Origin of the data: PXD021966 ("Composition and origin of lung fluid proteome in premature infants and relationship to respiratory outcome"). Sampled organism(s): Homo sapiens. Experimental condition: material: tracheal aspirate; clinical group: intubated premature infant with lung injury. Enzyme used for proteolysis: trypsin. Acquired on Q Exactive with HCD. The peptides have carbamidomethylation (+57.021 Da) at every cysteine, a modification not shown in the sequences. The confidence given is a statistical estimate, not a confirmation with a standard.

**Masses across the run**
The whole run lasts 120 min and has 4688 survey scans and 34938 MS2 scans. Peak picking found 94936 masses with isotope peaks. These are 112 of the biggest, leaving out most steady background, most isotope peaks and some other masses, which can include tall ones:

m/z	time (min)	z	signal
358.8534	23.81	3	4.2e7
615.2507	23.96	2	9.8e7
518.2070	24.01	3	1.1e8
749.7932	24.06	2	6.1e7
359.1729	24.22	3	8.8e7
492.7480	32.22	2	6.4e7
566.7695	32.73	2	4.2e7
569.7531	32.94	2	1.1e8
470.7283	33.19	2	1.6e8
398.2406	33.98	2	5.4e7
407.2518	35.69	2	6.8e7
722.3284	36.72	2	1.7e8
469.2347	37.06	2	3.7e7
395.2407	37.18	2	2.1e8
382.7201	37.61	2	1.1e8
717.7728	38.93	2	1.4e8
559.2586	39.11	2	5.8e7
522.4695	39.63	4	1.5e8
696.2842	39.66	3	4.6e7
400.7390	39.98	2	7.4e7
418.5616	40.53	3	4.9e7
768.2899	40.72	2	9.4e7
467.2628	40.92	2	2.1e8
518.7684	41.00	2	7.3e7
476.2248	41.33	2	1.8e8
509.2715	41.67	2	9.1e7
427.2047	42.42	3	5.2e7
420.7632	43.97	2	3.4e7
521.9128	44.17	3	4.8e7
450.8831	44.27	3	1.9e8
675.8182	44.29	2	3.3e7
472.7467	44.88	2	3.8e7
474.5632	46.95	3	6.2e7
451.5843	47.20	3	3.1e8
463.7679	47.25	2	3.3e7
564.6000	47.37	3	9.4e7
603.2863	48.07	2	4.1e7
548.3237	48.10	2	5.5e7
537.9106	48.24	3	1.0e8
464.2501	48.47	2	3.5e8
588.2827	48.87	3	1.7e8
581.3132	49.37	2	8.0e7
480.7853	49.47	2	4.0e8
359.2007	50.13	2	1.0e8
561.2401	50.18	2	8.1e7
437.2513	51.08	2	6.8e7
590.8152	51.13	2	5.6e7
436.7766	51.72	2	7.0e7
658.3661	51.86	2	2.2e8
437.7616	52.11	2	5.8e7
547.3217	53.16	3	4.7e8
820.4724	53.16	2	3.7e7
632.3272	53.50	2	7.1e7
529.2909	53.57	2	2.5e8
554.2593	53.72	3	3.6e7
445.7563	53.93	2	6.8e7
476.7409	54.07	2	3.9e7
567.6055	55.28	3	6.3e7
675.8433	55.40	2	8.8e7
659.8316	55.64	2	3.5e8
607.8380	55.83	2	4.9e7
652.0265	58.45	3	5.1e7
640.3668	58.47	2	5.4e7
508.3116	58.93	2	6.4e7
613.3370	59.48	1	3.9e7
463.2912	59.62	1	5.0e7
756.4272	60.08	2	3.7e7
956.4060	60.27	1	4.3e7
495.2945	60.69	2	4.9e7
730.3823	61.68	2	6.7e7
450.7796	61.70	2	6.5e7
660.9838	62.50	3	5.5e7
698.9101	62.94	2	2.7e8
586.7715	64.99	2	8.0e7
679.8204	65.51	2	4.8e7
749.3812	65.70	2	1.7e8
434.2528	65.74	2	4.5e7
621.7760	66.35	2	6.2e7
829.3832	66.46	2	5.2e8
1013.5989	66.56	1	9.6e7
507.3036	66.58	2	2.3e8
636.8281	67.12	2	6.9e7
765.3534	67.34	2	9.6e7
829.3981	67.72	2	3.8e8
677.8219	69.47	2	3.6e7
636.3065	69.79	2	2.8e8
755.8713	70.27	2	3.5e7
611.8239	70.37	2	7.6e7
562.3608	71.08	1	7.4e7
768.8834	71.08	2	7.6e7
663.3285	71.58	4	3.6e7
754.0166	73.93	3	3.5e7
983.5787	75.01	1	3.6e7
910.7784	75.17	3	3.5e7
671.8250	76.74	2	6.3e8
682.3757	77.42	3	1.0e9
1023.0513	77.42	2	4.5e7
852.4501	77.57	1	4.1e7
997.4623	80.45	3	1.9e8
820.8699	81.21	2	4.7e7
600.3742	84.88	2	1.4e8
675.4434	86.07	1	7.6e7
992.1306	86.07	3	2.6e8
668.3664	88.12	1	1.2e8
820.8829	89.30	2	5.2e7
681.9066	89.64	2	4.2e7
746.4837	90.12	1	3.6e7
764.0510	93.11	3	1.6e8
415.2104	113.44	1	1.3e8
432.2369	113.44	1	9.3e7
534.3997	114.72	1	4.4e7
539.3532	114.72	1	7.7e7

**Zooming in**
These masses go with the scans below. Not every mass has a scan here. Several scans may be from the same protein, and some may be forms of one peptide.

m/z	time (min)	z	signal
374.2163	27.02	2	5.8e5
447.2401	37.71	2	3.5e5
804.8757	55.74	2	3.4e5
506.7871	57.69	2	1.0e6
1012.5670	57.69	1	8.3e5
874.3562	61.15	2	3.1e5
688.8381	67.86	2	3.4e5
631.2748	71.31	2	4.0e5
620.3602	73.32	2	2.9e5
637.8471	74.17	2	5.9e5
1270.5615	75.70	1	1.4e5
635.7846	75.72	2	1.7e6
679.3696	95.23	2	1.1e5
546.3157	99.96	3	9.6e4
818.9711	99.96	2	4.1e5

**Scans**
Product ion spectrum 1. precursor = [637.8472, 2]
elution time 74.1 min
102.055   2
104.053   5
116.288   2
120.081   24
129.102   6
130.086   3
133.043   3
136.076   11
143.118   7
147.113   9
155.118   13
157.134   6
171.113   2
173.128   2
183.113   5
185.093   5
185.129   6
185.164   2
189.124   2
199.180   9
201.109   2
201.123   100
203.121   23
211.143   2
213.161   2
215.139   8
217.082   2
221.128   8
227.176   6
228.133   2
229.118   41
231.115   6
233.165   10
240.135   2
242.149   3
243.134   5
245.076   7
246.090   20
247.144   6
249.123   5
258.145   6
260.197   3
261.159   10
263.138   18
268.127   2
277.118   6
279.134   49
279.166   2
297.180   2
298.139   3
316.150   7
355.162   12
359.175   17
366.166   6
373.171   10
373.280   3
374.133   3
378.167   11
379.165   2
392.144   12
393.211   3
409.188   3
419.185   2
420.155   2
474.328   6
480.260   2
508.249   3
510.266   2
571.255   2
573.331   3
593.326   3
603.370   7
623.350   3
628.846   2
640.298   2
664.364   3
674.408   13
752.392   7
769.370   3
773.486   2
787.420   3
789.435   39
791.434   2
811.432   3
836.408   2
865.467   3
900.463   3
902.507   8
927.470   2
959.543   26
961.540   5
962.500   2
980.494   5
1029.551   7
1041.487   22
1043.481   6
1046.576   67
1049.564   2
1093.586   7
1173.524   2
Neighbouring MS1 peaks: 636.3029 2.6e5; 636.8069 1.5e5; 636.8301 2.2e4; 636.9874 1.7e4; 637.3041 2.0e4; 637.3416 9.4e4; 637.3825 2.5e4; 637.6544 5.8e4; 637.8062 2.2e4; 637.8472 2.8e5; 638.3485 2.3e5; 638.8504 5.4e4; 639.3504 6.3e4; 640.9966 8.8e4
Sequence: DLSGLDAETLLK 0.99
From: Tyrosine-protein phosphatase non-receptor type 6 (PTPN6, P29350)
Interpreted peaks: [(147.113, "y1"), (260.197, "y2"), (373.280, "y3"), (474.328, "y4"), (603.370, "y5"), (674.408, "y6"), (789.435, "y7"), (959.543, "y9"), (1046.576, "y10"), (229.118, "b2"), (316.150, "b3"), (373.171, "b4"), (129.102, "y1-H2O"), (130.086, "y1-NH3"), (1029.551, "y10-NH3"), (298.139, "b3-H2O"), (355.162, "b4-H2O"), (201.123, "a2"), (628.846, "precursor-H2O²⁺"), (143.118, "int GL-CO"), (171.113, "int GL"), (199.180, "int LL-CO"), (215.139, "int TL"), (227.176, "int LL"), (240.135, "int LSG-H2O"), (258.145, "int LSG"), (102.055, "imm. E")]

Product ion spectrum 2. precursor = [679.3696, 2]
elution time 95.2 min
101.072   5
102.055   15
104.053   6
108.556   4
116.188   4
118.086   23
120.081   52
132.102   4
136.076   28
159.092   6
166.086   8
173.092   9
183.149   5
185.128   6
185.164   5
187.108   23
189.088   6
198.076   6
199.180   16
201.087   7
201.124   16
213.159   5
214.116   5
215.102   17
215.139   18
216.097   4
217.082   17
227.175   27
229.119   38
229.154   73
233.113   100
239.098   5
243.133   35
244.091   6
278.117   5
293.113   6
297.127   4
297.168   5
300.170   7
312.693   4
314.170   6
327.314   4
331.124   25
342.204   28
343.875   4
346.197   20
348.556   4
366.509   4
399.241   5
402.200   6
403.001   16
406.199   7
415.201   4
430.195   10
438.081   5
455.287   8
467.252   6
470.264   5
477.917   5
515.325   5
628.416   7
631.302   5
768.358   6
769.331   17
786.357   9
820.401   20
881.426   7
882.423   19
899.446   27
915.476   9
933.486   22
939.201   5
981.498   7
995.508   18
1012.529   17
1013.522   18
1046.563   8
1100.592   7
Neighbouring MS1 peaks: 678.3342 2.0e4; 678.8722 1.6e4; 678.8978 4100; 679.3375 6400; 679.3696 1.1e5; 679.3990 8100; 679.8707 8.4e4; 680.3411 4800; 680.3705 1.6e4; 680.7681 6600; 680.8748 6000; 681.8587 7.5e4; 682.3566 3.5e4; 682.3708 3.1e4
Sequence: SENVQDLLLLDV 0.99
From: Heat shock cognate 71 kDa protein (HSPA8, P11142) (or a close relative)
Interpreted peaks: [(118.086, "y1"), (233.113, "y2"), (346.197, "y3"), (217.082, "b2"), (331.124, "b3"), (430.195, "b4"), (786.357, "b7"), (899.446, "b8"), (1012.529, "b9"), (215.102, "y2-H2O"), (768.358, "b7-H2O"), (769.331, "b7-NH3"), (882.423, "b8-NH3"), (995.508, "b9-NH3"), (189.088, "a2"), (402.200, "a4"), (342.204, "int DLL"), (455.287, "int DLLL"), (470.264, "int QDLL"), (101.072, "imm. Q"), (102.055, "imm. E")]

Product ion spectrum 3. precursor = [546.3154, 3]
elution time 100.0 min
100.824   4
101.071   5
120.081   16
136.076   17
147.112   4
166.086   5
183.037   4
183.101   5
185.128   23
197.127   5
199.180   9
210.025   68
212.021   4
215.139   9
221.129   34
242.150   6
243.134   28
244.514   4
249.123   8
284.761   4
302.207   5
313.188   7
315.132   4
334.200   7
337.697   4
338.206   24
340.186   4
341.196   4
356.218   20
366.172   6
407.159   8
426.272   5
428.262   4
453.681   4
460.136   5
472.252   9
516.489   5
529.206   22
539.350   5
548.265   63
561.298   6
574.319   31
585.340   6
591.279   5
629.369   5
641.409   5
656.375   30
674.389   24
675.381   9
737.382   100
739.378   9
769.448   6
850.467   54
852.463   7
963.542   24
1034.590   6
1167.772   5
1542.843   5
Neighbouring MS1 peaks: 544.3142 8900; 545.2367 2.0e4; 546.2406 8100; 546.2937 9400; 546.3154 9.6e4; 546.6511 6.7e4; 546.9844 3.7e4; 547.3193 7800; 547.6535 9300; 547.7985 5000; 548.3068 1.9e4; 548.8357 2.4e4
Sequence: TFLGALALIYNEALK 0.99
From: Protein S100-A6 (S100A6, P06703)
Interpreted peaks: [(147.112, "y1"), (574.319, "y5"), (737.382, "y6"), (850.467, "y7"), (963.542, "y8"), (1034.590, "y9"), (249.123, "b2"), (674.389, "b7"), (629.369, "y12-H2O²⁺"), (472.252, "b5-H2O"), (585.340, "b6-H2O"), (656.375, "b7-H2O"), (221.129, "a2"), (185.128, "int AL"), (242.150, "int LGA"), (313.188, "int GALA"), (315.132, "int NEA"), (407.159, "int YNE"), (120.081, "imm. F"), (136.076, "imm. Y")]

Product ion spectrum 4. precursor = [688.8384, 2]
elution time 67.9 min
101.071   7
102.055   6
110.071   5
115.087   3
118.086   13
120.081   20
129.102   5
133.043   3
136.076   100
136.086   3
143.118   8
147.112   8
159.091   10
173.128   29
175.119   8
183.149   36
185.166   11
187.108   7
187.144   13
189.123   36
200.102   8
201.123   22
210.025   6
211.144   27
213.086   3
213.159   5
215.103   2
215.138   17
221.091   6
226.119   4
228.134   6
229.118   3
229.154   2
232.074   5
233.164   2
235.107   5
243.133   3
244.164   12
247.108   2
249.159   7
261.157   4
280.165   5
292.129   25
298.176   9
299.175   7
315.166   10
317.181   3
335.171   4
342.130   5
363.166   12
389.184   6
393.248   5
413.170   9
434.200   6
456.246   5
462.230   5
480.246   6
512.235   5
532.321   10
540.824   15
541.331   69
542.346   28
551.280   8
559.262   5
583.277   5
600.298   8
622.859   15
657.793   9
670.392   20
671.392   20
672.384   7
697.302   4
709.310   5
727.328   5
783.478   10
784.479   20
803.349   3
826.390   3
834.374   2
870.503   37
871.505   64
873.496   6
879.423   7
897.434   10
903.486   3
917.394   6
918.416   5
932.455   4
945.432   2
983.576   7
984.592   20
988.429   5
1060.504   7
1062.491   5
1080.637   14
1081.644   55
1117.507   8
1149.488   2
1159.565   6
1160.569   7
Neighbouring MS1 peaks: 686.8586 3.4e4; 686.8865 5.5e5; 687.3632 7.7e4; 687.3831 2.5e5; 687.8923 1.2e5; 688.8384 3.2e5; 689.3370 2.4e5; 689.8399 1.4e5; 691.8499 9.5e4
Sequence: SINPDEAVAYGAAV 0.99
From: Heat shock cognate 71 kDa protein (HSPA8, P11142) (or a close relative)
Interpreted peaks: [(118.086, "y1"), (189.123, "y2"), (317.181, "y4"), (480.246, "y5"), (551.280, "y6"), (1062.491, "y11"), (201.123, "b2"), (315.166, "b3"), (727.328, "b7"), (826.390, "b8"), (897.434, "b9"), (1060.504, "b10"), (1117.507, "b11"), (709.310, "b7-H2O"), (879.423, "b9-H2O"), (173.128, "a2"), (200.102, "int GAA"), (292.129, "int AYG"), (342.130, "int PDE"), (363.166, "int AYGA"), (413.170, "int PDEA"), (512.235, "int PDEAV"), (102.055, "imm. E"), (136.076, "imm. Y")]

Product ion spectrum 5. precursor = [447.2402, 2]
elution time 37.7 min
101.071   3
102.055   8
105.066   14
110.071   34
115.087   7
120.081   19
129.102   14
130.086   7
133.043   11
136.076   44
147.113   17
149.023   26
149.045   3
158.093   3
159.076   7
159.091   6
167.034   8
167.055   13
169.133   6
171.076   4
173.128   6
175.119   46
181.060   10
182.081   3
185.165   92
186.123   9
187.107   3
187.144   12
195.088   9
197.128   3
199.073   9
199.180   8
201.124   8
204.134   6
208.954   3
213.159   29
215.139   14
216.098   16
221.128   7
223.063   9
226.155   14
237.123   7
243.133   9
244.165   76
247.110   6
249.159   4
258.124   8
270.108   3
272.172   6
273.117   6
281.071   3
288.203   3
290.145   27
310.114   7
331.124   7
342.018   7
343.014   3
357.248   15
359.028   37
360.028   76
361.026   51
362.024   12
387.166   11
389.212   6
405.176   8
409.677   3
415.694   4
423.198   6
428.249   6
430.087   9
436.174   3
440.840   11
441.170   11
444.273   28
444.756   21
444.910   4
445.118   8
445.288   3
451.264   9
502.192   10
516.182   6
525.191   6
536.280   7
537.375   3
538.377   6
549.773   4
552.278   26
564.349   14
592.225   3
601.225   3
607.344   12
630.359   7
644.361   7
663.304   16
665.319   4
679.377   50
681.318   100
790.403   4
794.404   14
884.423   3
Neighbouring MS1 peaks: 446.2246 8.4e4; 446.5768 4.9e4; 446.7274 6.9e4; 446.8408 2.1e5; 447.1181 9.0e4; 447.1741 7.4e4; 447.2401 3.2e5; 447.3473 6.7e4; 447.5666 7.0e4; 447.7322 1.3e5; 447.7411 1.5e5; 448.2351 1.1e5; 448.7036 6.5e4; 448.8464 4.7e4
Sequence: VIEYVDR 0.99
From: Complement factor I (CFI, P05156)
Interpreted peaks: [(175.119, "y1"), (290.145, "y2"), (389.212, "y3"), (552.278, "y4"), (681.318, "y5"), (794.404, "y6"), (213.159, "b2"), (158.093, "y1-NH3"), (273.117, "y2-NH3"), (663.304, "y5-H2O"), (185.165, "a2"), (102.055, "imm. E"), (136.076, "imm. Y")]

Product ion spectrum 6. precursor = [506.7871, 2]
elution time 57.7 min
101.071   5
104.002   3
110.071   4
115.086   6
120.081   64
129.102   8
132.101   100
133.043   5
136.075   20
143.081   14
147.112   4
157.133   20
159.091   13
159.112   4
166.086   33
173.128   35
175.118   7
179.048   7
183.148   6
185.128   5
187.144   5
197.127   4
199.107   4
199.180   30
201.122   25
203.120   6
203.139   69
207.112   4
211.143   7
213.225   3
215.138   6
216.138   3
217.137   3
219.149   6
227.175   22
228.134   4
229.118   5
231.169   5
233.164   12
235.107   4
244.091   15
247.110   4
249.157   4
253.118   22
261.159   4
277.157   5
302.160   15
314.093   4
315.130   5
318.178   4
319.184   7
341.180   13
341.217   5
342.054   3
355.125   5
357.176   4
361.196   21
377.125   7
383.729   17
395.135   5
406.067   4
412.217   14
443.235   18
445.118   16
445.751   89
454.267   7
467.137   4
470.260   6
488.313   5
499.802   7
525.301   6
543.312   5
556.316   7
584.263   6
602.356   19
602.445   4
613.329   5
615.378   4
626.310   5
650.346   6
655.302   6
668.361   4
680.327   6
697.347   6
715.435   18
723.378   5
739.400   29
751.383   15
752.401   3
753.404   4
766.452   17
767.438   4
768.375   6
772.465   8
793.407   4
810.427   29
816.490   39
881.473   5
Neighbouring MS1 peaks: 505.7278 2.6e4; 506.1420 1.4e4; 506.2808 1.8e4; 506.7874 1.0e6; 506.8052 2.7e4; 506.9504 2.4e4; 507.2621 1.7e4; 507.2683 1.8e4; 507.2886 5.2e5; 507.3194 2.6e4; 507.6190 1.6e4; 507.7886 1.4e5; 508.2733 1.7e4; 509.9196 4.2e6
Sequence: IINEPTAAAI 0.99
From: Heat shock cognate 71 kDa protein (HSPA8, P11142) (or a close relative)
Interpreted peaks: [(132.101, "y1"), (203.139, "y2"), (543.312, "y6"), (227.175, "b2"), (341.217, "b3"), (470.260, "b4"), (668.361, "b6"), (739.400, "b7"), (810.427, "b8"), (881.473, "b9"), (185.128, "y2-H2O"), (525.301, "y6-H2O"), (650.346, "b6-H2O"), (793.407, "b8-NH3"), (199.180, "a2"), (341.180, "int PTAA"), (357.176, "int INE"), (412.217, "int PTAAA")]

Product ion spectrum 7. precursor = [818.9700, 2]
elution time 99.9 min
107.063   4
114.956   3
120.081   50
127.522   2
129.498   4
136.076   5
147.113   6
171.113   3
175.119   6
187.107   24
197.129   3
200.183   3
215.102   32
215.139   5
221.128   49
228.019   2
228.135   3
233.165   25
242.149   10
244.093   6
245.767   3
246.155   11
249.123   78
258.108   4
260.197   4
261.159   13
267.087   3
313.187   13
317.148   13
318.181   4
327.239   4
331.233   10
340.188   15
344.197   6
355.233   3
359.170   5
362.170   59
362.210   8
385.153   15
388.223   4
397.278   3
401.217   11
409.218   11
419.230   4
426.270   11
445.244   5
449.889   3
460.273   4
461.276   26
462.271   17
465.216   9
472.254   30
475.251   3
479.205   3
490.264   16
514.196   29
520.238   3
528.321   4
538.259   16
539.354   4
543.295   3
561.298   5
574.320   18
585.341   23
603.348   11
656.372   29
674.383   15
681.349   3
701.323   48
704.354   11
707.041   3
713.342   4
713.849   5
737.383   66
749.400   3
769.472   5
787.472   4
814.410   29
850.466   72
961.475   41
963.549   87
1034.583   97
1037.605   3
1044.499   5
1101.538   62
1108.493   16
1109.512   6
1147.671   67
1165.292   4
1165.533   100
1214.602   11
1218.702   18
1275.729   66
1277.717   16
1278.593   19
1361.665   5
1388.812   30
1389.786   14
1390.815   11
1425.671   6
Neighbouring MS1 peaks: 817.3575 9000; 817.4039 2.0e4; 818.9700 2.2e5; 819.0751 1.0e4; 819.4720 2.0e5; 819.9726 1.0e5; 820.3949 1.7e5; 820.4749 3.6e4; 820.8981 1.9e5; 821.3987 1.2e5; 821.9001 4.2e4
The same neutral mass as scan 3, at another charge and at about the same time. The peaks in common include that scan's b2, b7, y1, y5, y6, y7, y8 and y9.
Sequence: TFLGALALIYNEALK 0.99
From: Protein S100-A6 (S100A6, P06703)
Interpreted peaks: [(147.113, "y1"), (260.197, "y2"), (331.233, "y3"), (460.273, "y4"), (574.320, "y5"), (737.383, "y6"), (850.466, "y7"), (963.549, "y8"), (1034.583, "y9"), (1147.671, "y10"), (1218.702, "y11"), (1275.729, "y12"), (1388.812, "y13"), (249.123, "b2"), (362.210, "b3"), (419.230, "b4"), (490.264, "b5"), (603.348, "b6"), (674.383, "b7"), (787.472, "b8"), (344.197, "b3-H2O"), (401.217, "b4-H2O"), (472.254, "b5-H2O"), (585.341, "b6-H2O"), (656.372, "b7-H2O"), (221.128, "a2"), (462.271, "a5"), (171.113, "int LG"), (233.165, "int FL-CO"), (242.149, "int LGA"), (244.093, "int NE"), (261.159, "int FL"), (313.187, "int GALA"), (318.181, "int FLG"), (355.233, "int LGAL"), (461.276, "int ALIY"), (520.238, "int IYNE"), (120.081, "imm. F"), (136.076, "imm. Y")]

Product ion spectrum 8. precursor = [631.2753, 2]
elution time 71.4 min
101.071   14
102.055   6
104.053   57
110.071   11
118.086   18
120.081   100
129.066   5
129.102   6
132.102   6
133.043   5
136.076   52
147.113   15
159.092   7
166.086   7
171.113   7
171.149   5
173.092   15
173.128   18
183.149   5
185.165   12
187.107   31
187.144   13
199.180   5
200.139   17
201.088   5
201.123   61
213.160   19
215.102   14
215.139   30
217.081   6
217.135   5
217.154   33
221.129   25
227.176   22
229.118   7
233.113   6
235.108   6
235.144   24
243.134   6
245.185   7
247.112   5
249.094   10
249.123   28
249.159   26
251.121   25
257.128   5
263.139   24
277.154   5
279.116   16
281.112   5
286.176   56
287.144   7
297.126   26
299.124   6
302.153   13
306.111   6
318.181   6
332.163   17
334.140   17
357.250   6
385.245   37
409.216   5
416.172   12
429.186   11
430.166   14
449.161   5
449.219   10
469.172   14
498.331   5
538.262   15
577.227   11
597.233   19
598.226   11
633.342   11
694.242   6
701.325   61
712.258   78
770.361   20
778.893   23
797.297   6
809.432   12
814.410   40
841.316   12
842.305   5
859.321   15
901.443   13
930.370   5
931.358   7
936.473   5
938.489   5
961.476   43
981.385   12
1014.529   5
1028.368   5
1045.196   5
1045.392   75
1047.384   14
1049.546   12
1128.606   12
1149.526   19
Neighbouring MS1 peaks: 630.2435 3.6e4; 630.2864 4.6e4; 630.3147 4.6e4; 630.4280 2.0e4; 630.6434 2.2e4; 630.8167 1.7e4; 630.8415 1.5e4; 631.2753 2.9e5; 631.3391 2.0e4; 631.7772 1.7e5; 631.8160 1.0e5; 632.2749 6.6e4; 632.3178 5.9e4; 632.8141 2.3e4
Sequence: TM[+15.9949]GYQDFADVV 0.99
From: Complement factor I (CFI, P05156)
Interpreted peaks: [(118.086, "y1"), (217.154, "y2"), (249.094, "b2"), (306.111, "b3"), (469.172, "b4"), (597.233, "b5"), (712.258, "b6"), (859.321, "b7"), (930.370, "b8"), (1045.392, "b9"), (694.242, "b6-H2O"), (841.316, "b7-H2O"), (842.305, "b7-NH3"), (1028.368, "b9-NH3"), (334.140, "int DFA"), (101.071, "imm. Q"), (104.053, "imm. M"), (120.081, "imm. F"), (136.076, "imm. Y")]

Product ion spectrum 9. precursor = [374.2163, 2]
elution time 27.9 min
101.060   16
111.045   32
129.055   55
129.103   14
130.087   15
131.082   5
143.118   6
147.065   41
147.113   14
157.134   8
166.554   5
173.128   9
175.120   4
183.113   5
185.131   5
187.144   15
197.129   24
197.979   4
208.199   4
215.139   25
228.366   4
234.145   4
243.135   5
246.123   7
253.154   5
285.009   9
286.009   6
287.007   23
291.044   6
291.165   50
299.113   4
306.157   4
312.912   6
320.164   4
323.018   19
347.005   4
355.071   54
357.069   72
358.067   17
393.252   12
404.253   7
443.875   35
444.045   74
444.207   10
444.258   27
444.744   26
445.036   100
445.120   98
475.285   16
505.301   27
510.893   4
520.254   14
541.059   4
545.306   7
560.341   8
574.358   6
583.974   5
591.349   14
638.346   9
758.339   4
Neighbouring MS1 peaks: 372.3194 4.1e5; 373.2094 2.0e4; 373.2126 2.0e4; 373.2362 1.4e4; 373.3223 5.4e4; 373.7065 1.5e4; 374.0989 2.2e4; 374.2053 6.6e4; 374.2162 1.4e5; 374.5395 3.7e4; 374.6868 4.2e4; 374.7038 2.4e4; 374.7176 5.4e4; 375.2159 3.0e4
Sequence: ELTIGSK 0.75
From: Protein S100-A6 (S100A6, P06703) (or a close relative), if the peptide is right
Interpreted peaks: [(147.113, "y1"), (234.145, "y2"), (291.165, "y3"), (404.253, "y4"), (505.301, "y5"), (253.154, "y5²⁺"), (243.135, "b2"), (129.103, "y1-H2O"), (130.087, "y1-NH3"), (215.139, "a2")]

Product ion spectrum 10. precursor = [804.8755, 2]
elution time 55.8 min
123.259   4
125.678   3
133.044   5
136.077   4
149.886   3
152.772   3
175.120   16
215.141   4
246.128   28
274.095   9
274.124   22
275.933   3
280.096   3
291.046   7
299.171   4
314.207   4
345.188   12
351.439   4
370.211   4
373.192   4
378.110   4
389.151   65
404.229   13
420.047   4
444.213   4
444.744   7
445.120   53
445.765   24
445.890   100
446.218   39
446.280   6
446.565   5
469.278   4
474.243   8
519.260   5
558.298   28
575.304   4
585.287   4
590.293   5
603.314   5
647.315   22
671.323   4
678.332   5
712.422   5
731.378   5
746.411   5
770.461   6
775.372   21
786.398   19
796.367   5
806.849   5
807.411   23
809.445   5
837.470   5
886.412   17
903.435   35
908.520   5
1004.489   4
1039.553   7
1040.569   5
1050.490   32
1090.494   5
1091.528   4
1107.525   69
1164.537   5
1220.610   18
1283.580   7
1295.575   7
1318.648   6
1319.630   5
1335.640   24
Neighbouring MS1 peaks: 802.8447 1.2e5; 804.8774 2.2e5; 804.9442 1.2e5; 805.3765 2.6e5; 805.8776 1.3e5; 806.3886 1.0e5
Sequence: CLDLGFQQGADTQR 0.99
From: Complement factor I (CFI, P05156)
Interpreted peaks: [(175.120, "y1"), (404.229, "y3"), (519.260, "y4"), (590.293, "y5"), (647.315, "y6"), (775.372, "y7"), (903.435, "y8"), (1107.525, "y10"), (1220.610, "y11"), (1335.640, "y12"), (274.124, "b2"), (389.151, "b3"), (1090.494, "b10"), (886.412, "y8-NH3"), (133.044, "a1"), (246.128, "a2"), (796.367, "precursor-NH3²⁺")]

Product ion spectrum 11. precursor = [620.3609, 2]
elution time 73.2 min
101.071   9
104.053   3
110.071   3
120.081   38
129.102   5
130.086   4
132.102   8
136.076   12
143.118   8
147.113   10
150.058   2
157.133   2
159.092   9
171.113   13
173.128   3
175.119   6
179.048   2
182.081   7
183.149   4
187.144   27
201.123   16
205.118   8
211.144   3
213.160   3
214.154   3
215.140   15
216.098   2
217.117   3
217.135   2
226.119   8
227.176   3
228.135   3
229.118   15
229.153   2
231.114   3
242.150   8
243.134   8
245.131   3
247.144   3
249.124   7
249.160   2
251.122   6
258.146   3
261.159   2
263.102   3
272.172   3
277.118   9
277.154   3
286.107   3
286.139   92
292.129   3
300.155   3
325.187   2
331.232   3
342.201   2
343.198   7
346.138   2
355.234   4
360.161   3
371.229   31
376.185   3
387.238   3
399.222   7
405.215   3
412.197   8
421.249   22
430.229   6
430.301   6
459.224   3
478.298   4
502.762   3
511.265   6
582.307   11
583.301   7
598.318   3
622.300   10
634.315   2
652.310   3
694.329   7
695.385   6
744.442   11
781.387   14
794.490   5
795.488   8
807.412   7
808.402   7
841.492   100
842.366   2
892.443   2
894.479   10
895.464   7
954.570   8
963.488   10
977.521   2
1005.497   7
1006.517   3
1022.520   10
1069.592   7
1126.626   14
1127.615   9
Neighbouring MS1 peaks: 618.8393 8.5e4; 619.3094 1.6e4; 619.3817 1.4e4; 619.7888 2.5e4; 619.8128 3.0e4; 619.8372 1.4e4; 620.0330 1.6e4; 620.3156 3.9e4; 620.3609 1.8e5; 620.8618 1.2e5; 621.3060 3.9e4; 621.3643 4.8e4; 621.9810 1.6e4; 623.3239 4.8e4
Sequence: LGDLPWQVAIK 0.99
From: Complement factor I (CFI, P05156)
Interpreted peaks: [(147.113, "y1"), (331.232, "y3"), (430.301, "y4"), (744.442, "y6"), (841.492, "y7"), (421.249, "y7²⁺"), (954.570, "y8"), (1069.592, "y9"), (1126.626, "y10"), (171.113, "b2"), (286.139, "b3"), (399.222, "b4"), (129.102, "y1-H2O"), (130.086, "y1-NH3"), (892.443, "b8-NH3"), (963.488, "b9-NH3"), (143.118, "a2"), (258.146, "a3"), (371.229, "a4"), (412.197, "int PWQ"), (511.265, "int PWQV"), (582.307, "int PWQVA"), (695.385, "int PWQVAI"), (101.071, "imm. Q"), (159.092, "imm. W")]

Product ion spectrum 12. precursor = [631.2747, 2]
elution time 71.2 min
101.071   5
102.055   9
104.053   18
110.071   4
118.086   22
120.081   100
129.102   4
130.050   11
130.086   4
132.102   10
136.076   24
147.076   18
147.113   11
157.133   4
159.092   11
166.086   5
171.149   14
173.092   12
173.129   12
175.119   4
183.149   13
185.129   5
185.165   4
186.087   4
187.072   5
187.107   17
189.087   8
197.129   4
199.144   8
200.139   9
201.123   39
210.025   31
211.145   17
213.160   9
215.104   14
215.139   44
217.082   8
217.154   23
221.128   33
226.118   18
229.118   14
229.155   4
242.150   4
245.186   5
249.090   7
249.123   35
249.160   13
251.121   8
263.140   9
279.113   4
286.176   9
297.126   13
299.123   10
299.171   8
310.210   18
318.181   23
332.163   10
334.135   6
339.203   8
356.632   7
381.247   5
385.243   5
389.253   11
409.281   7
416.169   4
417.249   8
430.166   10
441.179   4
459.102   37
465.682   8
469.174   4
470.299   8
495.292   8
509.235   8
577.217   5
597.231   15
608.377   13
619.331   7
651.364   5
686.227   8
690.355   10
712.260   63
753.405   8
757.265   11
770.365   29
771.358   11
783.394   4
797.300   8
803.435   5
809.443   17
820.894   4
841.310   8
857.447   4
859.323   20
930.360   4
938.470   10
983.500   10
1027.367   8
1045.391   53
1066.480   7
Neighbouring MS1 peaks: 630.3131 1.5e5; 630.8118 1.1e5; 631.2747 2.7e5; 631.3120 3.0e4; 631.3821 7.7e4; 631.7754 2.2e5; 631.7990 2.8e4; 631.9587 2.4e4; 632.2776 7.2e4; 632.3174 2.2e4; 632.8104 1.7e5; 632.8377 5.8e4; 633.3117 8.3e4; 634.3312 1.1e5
The same precursor as scan 8 and at about the same time. Recurring here: scan 8's b4, b5, b6, b7, b8, b9, y1 and y2.
Sequence: TM[+15.9949]GYQDFADVV 0.99
From: Complement factor I (CFI, P05156)
Interpreted peaks: [(118.086, "y1"), (217.154, "y2"), (249.090, "b2"), (469.174, "b4"), (597.231, "b5"), (712.260, "b6"), (859.323, "b7"), (930.360, "b8"), (1045.391, "b9"), (199.144, "y2-H2O"), (841.310, "b7-H2O"), (441.179, "a4"), (101.071, "imm. Q"), (104.053, "imm. M"), (120.081, "imm. F"), (136.076, "imm. Y")]

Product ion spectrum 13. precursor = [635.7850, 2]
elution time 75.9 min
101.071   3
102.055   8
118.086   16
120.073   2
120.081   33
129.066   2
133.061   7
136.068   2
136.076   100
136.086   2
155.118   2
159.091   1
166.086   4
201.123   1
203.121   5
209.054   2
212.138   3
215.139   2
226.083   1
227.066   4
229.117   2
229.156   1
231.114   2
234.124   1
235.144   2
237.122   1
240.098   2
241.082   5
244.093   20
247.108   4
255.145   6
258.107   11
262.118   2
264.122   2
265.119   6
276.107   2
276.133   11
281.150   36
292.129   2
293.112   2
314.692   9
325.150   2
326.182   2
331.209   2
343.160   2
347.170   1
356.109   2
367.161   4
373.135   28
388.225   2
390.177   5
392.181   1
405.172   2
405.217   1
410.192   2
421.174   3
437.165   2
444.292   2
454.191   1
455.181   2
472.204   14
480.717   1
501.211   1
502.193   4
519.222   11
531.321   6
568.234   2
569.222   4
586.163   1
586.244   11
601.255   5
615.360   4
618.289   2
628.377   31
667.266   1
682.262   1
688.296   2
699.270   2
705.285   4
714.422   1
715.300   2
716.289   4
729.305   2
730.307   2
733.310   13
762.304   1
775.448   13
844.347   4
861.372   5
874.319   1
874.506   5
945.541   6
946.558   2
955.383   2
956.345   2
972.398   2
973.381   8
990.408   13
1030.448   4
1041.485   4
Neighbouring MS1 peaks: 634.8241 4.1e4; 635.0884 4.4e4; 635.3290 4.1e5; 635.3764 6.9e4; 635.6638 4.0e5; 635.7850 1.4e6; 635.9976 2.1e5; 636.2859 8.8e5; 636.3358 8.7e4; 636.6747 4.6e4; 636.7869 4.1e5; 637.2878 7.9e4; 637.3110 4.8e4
Sequence: DQEVNFQEYV 0.99
From: Protein S100-A6 (S100A6, P06703)
Interpreted peaks: [(118.086, "y1"), (281.150, "y2"), (410.192, "y3"), (244.093, "b2"), (373.135, "b3"), (472.204, "b4"), (586.244, "b5"), (733.310, "b6"), (861.372, "b7"), (990.408, "b8"), (392.181, "y3-H2O"), (226.083, "b2-H2O"), (227.066, "b2-NH3"), (356.109, "b3-NH3"), (454.191, "b4-H2O"), (455.181, "b4-NH3"), (568.234, "b5-H2O"), (569.222, "b5-NH3"), (715.300, "b6-H2O"), (716.289, "b6-NH3"), (844.347, "b7-NH3"), (972.398, "b8-H2O"), (973.381, "b8-NH3"), (201.123, "int EV-CO"), (229.117, "int EV"), (234.124, "int NF-CO"), (240.098, "int QE-H2O"), (258.107, "int QE"), (262.118, "int NF"), (265.119, "int EY-CO"), (276.133, "int FQ"), (293.112, "int EY"), (325.150, "int EVN-H2O"), (343.160, "int EVN"), (390.177, "int NFQ"), (421.174, "int QEY"), (519.222, "int NFQE"), (101.071, "imm. Q"), (102.055, "imm. E"), (120.081, "imm. F"), (136.076, "imm. Y")]

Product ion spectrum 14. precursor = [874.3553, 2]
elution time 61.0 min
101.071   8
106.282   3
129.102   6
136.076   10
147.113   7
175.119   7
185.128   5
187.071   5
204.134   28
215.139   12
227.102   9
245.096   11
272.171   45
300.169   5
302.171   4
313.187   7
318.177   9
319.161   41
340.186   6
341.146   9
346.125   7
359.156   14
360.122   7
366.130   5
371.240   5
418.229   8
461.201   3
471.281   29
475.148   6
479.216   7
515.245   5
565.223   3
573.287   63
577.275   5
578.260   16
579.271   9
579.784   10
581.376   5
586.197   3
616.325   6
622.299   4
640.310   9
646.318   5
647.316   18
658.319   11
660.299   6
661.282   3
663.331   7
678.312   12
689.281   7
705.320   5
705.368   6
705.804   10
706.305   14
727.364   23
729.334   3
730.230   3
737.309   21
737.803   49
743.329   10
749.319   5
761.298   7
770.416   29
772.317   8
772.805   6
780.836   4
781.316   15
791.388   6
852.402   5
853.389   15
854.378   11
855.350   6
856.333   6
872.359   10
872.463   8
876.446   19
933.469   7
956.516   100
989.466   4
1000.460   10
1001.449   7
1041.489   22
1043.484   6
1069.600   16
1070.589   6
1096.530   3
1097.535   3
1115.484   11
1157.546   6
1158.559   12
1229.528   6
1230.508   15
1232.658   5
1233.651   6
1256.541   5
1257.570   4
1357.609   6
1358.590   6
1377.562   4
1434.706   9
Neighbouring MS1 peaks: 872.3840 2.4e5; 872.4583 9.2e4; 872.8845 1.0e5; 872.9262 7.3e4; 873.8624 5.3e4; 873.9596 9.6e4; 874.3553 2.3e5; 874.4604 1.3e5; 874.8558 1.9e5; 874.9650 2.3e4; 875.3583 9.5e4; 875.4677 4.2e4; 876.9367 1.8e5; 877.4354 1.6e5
Sequence: ADSPM[+15.9949]DDFFQCVN[+0.9840]GK 0.95
From: Complement factor I (CFI, P05156)
Interpreted peaks: [(147.113, "y1"), (204.134, "y2"), (319.161, "y3"), (418.229, "y4"), (578.260, "y5"), (853.389, "y7"), (1000.460, "y8"), (1115.484, "y9"), (1230.508, "y10"), (689.281, "y11²⁺"), (737.803, "y12²⁺"), (781.316, "y13²⁺"), (187.071, "b2"), (129.102, "y1-H2O"), (705.804, "y12-CH4SO²⁺"), (749.319, "y13-CH4SO²⁺"), (772.317, "y13-H2O²⁺"), (772.805, "y13-NH3²⁺"), (730.230, "b7-H2O"), (360.122, "int PM[+15.9949]D"), (475.148, "int PM[+15.9949]DD"), (101.071, "imm. Q"), (706.305, "y12-CH4SO²⁺ 13C")]

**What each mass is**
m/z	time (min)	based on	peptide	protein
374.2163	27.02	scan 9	ELTIGSK (uncertain)	S100A6 (or a close relative), if the peptide is right
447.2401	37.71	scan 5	VIEYVDR	CFI
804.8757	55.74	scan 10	CLDLGFQQGADTQR	CFI
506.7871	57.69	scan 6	IINEPTAAAI	HSPA8 (or a close relative)
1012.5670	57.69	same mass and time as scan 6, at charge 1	IINEPTAAAI	HSPA8 (or a close relative)
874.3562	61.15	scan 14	ADSPM[+15.9949]DDFFQCVN[+0.9840]GK	CFI
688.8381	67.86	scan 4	SINPDEAVAYGAAV	HSPA8 (or a close relative)
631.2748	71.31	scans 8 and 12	TM[+15.9949]GYQDFADVV	CFI
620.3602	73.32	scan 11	LGDLPWQVAIK	CFI
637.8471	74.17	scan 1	DLSGLDAETLLK	PTPN6
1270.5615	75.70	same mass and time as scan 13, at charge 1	DQEVNFQEYV	S100A6
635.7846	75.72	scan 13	DQEVNFQEYV	S100A6
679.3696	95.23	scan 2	SENVQDLLLLDV	HSPA8 (or a close relative)
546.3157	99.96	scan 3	TFLGALALIYNEALK	S100A6
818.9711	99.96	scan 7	TFLGALALIYNEALK	S100A6

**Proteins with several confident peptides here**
- Scans 2, 4 and 6: 3 peptides of Heat shock cognate 71 kDa protein (HSPA8, P11142). These scans cover residues 172-181, 362-375 and 385-396 of its 646 residues. Each could also come from a close relative.
- Scans 3, 7 and 13: 2 peptides of Protein S100-A6 (S100A6, P06703). These scans cover residues 65-89 of its 90 residues. Scan 9 may belong here too.
- Scans 5, 8, 10, 11, 12 and 14: 5 peptides of Complement factor I (CFI, P05156). These scans cover residues 154-167, 203-213, 219-233, 348-358 and 408-414 of its 583 residues.